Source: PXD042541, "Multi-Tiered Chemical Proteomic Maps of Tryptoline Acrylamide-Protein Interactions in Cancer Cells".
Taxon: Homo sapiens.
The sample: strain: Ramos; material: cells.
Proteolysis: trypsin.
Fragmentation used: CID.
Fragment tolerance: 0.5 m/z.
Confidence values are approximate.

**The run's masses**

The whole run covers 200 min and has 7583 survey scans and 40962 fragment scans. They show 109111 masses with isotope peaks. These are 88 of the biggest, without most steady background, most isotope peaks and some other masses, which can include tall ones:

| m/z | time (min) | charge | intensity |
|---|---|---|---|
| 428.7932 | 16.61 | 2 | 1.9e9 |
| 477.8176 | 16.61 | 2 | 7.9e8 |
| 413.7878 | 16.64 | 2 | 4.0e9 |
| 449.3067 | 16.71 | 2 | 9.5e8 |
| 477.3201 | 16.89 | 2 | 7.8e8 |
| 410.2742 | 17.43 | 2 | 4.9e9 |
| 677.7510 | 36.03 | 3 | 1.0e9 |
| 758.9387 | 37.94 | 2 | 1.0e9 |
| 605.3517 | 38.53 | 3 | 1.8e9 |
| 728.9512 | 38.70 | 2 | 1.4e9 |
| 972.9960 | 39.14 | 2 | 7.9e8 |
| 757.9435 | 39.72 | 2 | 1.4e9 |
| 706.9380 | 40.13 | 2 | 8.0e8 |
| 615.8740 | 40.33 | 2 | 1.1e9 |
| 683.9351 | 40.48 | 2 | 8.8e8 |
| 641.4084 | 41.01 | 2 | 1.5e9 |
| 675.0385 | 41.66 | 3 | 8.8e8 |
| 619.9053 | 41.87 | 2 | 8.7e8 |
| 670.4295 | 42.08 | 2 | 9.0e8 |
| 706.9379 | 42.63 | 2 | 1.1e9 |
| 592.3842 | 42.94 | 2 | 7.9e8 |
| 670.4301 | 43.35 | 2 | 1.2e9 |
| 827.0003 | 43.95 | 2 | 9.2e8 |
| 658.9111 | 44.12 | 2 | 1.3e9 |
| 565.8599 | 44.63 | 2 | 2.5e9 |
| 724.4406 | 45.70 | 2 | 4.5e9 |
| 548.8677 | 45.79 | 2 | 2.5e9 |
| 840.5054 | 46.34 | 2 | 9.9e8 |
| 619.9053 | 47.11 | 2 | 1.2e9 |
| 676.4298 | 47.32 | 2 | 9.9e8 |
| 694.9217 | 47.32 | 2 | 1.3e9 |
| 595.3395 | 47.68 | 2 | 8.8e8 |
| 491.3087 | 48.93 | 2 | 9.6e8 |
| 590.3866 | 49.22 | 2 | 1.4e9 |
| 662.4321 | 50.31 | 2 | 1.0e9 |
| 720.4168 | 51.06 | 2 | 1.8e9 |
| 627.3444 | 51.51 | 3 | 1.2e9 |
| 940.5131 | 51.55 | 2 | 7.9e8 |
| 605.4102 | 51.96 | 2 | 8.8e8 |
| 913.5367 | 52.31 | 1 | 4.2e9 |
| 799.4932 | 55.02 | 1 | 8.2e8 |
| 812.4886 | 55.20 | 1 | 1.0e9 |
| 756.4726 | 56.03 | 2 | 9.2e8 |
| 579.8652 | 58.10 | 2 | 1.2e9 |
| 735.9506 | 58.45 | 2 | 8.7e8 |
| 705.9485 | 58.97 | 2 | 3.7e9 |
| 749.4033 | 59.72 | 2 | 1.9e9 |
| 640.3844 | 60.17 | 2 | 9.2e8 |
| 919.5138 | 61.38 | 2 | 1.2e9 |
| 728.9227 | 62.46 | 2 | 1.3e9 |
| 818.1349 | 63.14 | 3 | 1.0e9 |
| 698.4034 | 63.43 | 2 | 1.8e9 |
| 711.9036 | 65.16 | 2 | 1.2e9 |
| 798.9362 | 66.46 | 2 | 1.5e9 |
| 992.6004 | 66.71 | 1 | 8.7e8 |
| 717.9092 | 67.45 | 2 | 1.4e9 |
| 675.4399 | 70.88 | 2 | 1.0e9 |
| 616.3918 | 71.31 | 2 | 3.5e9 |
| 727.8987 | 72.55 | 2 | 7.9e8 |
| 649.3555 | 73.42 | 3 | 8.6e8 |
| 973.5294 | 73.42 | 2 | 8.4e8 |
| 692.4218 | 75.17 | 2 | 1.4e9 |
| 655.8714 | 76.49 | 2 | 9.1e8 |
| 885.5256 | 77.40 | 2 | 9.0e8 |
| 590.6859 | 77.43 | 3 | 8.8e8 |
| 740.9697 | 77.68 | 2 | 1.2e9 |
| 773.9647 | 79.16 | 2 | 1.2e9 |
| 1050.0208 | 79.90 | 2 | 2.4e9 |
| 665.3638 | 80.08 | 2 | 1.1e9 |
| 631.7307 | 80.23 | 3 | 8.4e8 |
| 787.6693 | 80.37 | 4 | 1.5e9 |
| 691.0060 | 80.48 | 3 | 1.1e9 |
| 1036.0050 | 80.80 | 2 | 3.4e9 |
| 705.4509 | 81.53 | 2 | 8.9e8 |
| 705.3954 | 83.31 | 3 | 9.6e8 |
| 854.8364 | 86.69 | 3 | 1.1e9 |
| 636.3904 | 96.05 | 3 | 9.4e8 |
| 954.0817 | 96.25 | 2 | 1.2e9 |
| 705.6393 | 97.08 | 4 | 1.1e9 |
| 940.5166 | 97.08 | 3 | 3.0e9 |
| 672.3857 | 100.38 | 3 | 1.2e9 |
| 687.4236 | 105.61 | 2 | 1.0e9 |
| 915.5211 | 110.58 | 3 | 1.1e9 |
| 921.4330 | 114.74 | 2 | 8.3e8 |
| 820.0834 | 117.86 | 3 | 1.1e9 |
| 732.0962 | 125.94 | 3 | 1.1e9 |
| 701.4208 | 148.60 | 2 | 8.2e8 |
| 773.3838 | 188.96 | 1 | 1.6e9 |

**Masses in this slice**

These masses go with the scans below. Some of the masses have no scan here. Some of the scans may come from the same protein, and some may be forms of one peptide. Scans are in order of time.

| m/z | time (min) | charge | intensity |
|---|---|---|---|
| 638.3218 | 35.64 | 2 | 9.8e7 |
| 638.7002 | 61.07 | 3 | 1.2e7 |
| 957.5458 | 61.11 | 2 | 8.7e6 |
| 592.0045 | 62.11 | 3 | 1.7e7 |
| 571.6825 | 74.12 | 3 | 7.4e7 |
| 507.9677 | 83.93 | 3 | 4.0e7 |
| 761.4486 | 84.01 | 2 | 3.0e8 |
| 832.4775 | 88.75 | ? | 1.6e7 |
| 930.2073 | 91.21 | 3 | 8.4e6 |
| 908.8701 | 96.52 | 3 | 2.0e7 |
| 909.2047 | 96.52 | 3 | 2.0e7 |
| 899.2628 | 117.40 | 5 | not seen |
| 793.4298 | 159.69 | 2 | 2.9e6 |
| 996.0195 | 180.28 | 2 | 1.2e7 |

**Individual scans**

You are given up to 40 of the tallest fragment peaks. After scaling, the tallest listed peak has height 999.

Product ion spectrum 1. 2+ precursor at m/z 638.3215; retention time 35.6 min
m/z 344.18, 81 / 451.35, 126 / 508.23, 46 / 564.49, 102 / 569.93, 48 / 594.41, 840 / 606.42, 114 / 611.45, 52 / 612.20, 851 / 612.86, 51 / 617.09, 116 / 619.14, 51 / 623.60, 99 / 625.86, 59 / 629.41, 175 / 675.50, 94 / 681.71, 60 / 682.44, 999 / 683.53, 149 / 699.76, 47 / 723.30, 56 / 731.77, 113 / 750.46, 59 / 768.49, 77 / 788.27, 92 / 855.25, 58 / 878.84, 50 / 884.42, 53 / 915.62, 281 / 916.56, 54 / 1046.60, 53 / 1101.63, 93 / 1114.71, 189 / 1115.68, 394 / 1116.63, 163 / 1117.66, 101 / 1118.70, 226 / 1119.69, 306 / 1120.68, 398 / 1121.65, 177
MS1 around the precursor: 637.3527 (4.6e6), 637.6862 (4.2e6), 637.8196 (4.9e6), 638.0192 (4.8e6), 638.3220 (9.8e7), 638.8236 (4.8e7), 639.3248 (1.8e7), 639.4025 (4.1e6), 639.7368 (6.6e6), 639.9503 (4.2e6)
Annotated peaks: 344.18 is y2-NH3; 451.35 is a2; 508.23 is y3; 594.41 is b3; 629.41 is p-H2O++; 682.44 is y5; 683.53 is y5 M+1; 750.46 is b5-H2O; 768.49 is b5; 884.42 is y7; 915.62 is b6; 916.56 is b6 M+1; 1101.63 is b7
First choice: [+304.2071]-SSDSSFWR (confidence 99%)

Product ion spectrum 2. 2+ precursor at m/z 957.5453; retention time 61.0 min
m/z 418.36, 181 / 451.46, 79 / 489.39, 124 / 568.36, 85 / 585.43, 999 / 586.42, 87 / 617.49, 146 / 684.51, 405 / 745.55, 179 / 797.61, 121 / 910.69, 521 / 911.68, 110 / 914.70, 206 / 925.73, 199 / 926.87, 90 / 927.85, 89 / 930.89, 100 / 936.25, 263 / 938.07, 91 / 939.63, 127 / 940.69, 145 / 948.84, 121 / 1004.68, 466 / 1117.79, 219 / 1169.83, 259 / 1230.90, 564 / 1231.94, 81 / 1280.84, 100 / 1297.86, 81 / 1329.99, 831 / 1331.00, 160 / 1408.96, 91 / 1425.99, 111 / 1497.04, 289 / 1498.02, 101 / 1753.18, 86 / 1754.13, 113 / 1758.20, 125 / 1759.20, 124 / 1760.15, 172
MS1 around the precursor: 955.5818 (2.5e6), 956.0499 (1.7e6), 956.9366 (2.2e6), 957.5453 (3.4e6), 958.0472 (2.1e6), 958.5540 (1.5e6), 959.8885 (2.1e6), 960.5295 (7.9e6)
Annotated peaks: 418.36 is b1; 489.39 is b2; 568.36 is y6-NH3; 585.43 is y6; 586.42 is y6 M+1; 617.49 is b3; 684.51 is y7; 745.55 is b4; 797.61 is y8; 910.69 is y9; 911.68 is y9 M+1; 948.84 is p-H2O++; 1004.68 is b7; 1117.79 is b8; 1169.83 is y12; 1230.90 is b9; 1231.94 is b9 M+1; 1280.84 is y13-NH3; 1297.86 is y13; 1329.99 is b10; 1331.00 is b10 M+1; 1408.96 is b11-H2O; 1425.99 is y14; 1497.04 is y15; 1498.02 is b12
First choice: [+304.2071]-LAQQGSDLIVPAGGQR (confidence 99%)

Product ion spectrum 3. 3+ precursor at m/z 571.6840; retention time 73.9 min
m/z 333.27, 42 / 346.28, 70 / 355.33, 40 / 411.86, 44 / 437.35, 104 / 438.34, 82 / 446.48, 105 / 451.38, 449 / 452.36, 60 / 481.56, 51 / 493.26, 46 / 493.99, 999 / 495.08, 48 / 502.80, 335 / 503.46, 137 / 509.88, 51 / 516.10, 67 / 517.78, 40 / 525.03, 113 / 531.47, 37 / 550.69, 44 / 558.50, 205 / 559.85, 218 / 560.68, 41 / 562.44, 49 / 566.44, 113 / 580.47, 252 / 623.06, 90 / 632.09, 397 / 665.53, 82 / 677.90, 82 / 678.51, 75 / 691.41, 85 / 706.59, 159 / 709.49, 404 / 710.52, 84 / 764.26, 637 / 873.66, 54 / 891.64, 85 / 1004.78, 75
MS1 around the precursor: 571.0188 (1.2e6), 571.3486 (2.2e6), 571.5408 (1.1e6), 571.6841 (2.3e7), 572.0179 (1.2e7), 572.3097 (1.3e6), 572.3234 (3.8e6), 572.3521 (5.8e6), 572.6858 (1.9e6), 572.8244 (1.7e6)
Annotated peaks: 355.33 is y3++; 411.86 is y4++; 437.35 is b6-H2O++; 446.48 is b6++; 451.38 is y1; 452.36 is y1 M+1; 493.99 is b7-H2O++; 502.80 is b7++; 503.46 is a2; 531.47 is b2; 558.50 is b8-H2O++; 562.44 is y2-H2O; 580.47 is y2; 623.06 is b9-H2O++; 632.09 is b9++; 691.41 is y3-H2O; 709.49 is y3; 710.52 is y3 M+1; 873.66 is b6-H2O; 891.64 is b6; 1004.78 is b7
First choice: [+304.2071]-LLTTGTIEEK[+304.2071] (confidence 99%)

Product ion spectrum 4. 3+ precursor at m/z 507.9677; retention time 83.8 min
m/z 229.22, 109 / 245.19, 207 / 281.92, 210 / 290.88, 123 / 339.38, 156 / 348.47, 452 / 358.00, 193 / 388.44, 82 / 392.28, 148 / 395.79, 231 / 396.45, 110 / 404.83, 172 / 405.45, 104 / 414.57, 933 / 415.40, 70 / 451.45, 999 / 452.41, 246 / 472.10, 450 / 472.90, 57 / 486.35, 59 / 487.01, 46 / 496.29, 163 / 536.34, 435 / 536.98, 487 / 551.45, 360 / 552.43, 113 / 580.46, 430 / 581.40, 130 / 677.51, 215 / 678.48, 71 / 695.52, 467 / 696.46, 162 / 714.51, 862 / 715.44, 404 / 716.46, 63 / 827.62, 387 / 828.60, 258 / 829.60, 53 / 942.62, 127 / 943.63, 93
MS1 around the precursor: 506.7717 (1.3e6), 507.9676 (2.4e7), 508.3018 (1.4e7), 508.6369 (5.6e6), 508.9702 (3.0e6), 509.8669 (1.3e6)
Annotated peaks: 290.88 is y2++; 348.47 is y3++; 358.00 is b3++; 395.79 is y4-H2O++; 404.83 is y4++; 414.57 is b4++; 451.45 is y1; 472.10 is b5++; 486.35 is y5++; 551.45 is b2; 552.43 is b2 M+1; 580.46 is y2; 581.40 is y2 M+1; 677.51 is y3-H2O; 695.52 is y3; 714.51 is b3; 715.44 is b3 M+1; 827.62 is b4; 828.60 is b4 M+1; 942.62 is b5; 943.63 is b5 M+1
First choice: [+304.2071]-FVYLDEK[+304.2071] (confidence 99%)

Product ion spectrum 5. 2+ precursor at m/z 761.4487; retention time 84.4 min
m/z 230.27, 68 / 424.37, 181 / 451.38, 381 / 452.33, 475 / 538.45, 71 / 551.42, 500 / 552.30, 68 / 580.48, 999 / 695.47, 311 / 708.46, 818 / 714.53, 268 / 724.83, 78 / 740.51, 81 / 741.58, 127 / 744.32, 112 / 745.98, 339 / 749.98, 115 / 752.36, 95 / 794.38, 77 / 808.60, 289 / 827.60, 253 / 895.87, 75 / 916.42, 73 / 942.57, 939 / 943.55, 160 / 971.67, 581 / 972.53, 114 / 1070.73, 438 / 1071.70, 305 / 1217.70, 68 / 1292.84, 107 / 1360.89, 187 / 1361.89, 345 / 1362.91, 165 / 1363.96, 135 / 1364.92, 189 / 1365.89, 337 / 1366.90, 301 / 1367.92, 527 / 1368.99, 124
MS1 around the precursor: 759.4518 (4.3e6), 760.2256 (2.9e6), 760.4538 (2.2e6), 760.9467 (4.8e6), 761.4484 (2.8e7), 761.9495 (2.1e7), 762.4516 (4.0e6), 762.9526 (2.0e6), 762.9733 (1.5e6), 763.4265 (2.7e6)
The same neutral mass as scan 4, in a different charge state. Shared peaks include that scan's b2, b3, b4, b5, y1, y2 and y3.
Annotated peaks: 424.37 is a1; 451.38 is y1; 452.33 is b1; 551.42 is b2; 552.30 is b2 M+1; 580.48 is y2; 695.47 is y3; 714.53 is b3; 752.36 is p-H2O++; 808.60 is y4; 827.60 is b4; 942.57 is b5; 943.55 is b5 M+1; 971.67 is y5; 972.53 is y5 M+1; 1070.73 is y6
First choice: [+304.2071]-FVYLDEK[+304.2071] (confidence 99%)

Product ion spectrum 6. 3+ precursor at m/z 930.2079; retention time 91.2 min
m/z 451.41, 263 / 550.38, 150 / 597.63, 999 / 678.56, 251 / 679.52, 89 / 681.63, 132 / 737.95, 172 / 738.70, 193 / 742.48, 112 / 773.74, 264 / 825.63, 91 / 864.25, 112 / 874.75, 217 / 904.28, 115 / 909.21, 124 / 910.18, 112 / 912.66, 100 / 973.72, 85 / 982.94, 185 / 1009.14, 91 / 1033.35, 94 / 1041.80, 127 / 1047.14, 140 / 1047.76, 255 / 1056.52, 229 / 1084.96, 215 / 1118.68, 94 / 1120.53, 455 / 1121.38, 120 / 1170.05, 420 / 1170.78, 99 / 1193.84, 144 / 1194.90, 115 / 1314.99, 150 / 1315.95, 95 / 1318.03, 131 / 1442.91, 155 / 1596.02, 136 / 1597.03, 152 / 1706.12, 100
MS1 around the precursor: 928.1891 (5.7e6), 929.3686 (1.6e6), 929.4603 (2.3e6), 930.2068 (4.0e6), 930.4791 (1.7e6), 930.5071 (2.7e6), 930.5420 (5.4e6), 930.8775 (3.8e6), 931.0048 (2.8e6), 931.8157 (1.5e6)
Annotated peaks: 451.41 is y1; 550.38 is y2; 597.63 is b5++; 678.56 is y4; 679.52 is y4 M+1; 681.63 is b7++; 773.74 is b9++; 825.63 is y5; 874.75 is b11++; 912.66 is y6; 973.72 is b13-H2O++; 982.94 is b13++; 1041.80 is y7; 1047.14 is b14-H2O++; 1056.52 is b14++; 1084.96 is b15++; 1120.53 is b16++; 1170.05 is b17++; 1193.84 is b5; 1194.90 is b5 M+1; 1314.99 is y10; 1315.95 is y10 M+1; 1596.02 is y13; 1597.03 is y13 M+1
First choice: [+304.2071]-K[+304.2071]VLEDPAIASDESFGAVK[+304.2071] (confidence 99%)

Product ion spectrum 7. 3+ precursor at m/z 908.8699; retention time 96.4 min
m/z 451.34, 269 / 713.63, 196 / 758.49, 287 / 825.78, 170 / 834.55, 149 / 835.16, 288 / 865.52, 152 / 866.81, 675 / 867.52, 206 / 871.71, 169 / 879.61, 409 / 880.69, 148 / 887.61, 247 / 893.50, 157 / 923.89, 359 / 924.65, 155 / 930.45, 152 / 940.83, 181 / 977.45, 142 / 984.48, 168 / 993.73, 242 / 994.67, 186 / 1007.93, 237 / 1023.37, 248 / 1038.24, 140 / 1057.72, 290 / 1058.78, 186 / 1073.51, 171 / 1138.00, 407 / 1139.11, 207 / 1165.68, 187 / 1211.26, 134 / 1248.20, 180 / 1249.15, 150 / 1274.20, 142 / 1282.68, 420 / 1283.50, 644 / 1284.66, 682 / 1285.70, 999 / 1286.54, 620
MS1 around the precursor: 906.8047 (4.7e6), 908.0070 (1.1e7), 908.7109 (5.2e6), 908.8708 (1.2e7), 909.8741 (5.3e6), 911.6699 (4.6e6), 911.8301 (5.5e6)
Annotated peaks: 451.34 is y1; 713.63 is y7++; 758.49 is b5; 825.78 is y9-H2O++; 834.55 is y9++; 866.81 is b11++; 871.71 is b6; 879.61 is y5; 880.69 is y5 M+1; 923.89 is b12++; 984.48 is y12++; 993.73 is y6; 994.67 is y6 M+1; 1007.93 is b14++; 1057.72 is b8; 1058.78 is b8 M+1; 1073.51 is b15++; 1138.00 is b16++
First choice: [+304.2071]-SGPVILADEIK[+304.2071]NPAMEK[+304.2071] (confidence 99%)

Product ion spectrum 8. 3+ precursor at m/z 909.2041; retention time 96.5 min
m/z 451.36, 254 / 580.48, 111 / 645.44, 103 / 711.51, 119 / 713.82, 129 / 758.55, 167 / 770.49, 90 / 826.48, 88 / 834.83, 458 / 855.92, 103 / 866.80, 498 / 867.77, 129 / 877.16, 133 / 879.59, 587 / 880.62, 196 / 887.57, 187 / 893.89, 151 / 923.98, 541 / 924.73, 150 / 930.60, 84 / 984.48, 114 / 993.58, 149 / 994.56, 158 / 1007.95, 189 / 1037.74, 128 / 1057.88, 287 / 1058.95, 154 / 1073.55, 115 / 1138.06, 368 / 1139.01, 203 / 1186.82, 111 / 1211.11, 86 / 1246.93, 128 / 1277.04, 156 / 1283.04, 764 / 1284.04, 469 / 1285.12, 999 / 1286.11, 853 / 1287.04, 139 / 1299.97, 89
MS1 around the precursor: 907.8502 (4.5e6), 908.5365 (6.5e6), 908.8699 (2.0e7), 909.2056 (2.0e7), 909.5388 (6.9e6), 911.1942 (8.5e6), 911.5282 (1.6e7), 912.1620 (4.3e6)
Compared with scan 7, this peptide measures about 1.00 Da heavier. The peaks in common include scan 7's b11++, b12++, b15++, b16++, y1, y5, y9++ and y12++.
Annotated peaks: 451.36 is y1; 580.48 is y2; 645.44 is b4; 711.51 is y3; 758.55 is b5; 770.49 is y8++; 834.83 is y9++; 866.80 is b11++; 879.59 is y5; 880.62 is y5 M+1; 923.98 is b12++; 984.48 is y12++; 994.56 is y6; 1073.55 is b15++; 1138.06 is b16++; 1186.82 is b9
First choice: [+304.2071]-SGPVILADEIK[+304.2071]N[+0.9840]PAMEK[+304.2071] (confidence 80%); or [+304.2071]-SGPVILADEIK[+304.2071]NPAMEK[+304.2071] with an M+1 precursor (confidence 10%)

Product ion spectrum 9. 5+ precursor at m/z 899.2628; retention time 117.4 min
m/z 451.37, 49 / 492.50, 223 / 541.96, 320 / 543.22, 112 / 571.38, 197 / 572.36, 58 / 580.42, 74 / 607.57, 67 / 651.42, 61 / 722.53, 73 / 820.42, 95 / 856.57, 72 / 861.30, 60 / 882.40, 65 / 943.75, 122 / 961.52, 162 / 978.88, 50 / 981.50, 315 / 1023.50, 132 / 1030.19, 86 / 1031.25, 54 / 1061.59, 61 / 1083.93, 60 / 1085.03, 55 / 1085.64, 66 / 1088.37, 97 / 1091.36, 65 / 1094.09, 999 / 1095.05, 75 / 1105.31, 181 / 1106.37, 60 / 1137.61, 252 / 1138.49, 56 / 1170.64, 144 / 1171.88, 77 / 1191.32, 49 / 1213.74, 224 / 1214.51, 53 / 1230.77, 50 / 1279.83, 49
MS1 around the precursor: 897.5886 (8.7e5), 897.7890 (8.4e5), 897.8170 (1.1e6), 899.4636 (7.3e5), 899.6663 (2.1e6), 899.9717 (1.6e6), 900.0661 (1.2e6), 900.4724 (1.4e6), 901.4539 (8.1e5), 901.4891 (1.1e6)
Annotated peaks: 451.37 is y1; 492.50 is b5++; 541.96 is b6++; 543.22 is a2; 571.38 is b2; 572.36 is b2 M+1; 580.42 is y2; 607.57 is b7++; 651.42 is y3; 722.53 is y4; 1105.31 is y14++; 1137.61 is y23+++; 1170.64 is y24+++; 1213.74 is b7
First choice: [+304.2071]-EHPWEVMPDLYFYRDPEEIEK[+304.2071]EEQAAAEK[+304.2071] with an M+1 precursor (confidence 75%); or [+304.2071]-EHPWEVMPDLYFYR[+0.9840]DPEEIEK[+304.2071]EEQAAAEK[+304.2071] (confidence 10%); or none of these (confidence 15%)

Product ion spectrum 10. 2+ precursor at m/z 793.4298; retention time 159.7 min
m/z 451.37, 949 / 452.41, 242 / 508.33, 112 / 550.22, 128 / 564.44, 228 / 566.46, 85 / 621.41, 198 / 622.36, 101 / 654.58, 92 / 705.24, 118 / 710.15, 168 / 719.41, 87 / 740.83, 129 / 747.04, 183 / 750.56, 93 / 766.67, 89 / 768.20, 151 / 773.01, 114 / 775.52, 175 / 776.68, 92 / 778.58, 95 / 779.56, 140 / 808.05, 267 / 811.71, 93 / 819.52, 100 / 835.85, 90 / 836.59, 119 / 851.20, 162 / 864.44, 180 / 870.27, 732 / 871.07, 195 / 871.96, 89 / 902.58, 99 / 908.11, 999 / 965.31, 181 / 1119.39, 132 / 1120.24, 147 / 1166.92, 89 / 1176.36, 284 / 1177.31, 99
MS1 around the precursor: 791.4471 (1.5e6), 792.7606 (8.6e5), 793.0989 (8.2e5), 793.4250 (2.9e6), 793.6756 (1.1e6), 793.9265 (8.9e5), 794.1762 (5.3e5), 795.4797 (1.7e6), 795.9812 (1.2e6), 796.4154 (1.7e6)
Annotated peaks: 451.37 is y1; 452.41 is y1 M+1; 508.33 is y2; 778.58 is b4
First choice: [+304.2071]-DRDSGENGK[+304.2071] (confidence 75%); or none of these (confidence 25%)

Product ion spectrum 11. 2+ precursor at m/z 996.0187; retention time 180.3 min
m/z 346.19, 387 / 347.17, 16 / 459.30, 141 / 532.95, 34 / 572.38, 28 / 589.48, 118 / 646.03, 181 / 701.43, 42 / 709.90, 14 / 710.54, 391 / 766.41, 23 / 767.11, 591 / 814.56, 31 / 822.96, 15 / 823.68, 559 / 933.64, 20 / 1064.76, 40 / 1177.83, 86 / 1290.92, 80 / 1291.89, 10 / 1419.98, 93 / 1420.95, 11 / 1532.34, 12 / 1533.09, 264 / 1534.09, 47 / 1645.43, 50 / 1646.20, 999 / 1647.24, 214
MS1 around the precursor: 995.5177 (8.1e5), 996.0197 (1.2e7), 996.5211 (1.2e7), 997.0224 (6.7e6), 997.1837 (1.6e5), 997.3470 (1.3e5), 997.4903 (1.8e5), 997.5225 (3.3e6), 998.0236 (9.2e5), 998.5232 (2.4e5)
Annotated peaks: 346.19 is y3; 459.30 is y4; 701.43 is y6; 814.56 is y7; 933.64 is b6; 1064.76 is b7; 1177.83 is b8; 1290.92 is b9; 1291.89 is b9 M+1; 1419.98 is b10; 1420.95 is b10 M+1; 1533.09 is b11; 1534.09 is b11 M+1; 1646.20 is b12; 1647.24 is b12 M+1
First choice: [+304.2071]-IDGVEDMLLELLPDD (confidence 99%)

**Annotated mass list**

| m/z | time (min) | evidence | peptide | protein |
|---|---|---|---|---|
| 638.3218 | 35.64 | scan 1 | [+304.2071]-SSDSSFWR | TCL1A |
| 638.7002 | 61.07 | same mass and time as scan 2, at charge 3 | [+304.2071]-LAQQGSDLIVPAGGQR | ARFIP1 |
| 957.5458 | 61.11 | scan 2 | [+304.2071]-LAQQGSDLIVPAGGQR | ARFIP1 |
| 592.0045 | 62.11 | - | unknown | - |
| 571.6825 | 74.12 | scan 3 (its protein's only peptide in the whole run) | [+304.2071]-LLTTGTIEEK[+304.2071] | RAD54B (rests on one peptide) |
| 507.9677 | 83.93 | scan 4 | [+304.2071]-FVYLDEK[+304.2071] | TCL1A |
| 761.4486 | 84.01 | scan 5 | [+304.2071]-FVYLDEK[+304.2071] | TCL1A |
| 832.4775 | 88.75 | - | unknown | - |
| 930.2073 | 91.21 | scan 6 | [+304.2071]-K[+304.2071]VLEDPAIASDESFGAVK[+304.2071] | NADK |
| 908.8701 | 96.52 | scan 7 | [+304.2071]-SGPVILADEIK[+304.2071]NPAMEK[+304.2071] | ARFIP1 |
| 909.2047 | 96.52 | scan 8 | [+304.2071]-SGPVILADEIK[+304.2071]N[+0.9840]PAMEK[+304.2071] (uncertain) | ARFIP1 |
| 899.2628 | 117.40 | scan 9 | [+304.2071]-EHPWEVMPDLYFYRDPEEIEK[+304.2071]EEQAAAEK[+304.2071] with an M+1 precursor (uncertain) | RPSA2 (or a close relative) |
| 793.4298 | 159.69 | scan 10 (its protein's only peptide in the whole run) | [+304.2071]-DRDSGENGK[+304.2071] (uncertain) | PCDHB15 (or a close relative), if the peptide is right (rests on one peptide) |
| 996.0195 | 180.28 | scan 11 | [+304.2071]-IDGVEDMLLELLPDD | TCL1A |

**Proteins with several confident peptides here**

- Scans 1, 4, 5 and 11: 3 peptides of T-cell leukemia/lymphoma protein 1A (TCL1A, P56279). These scans cover residues 24-30, 86-93 and 100-114 of its 114 residues.
- Scans 2, 7 and 8: 2 peptides of Arfaptin-1 (ARFIP1, P53367). These scans cover residues 88-103 and 108-124 of its 373 residues.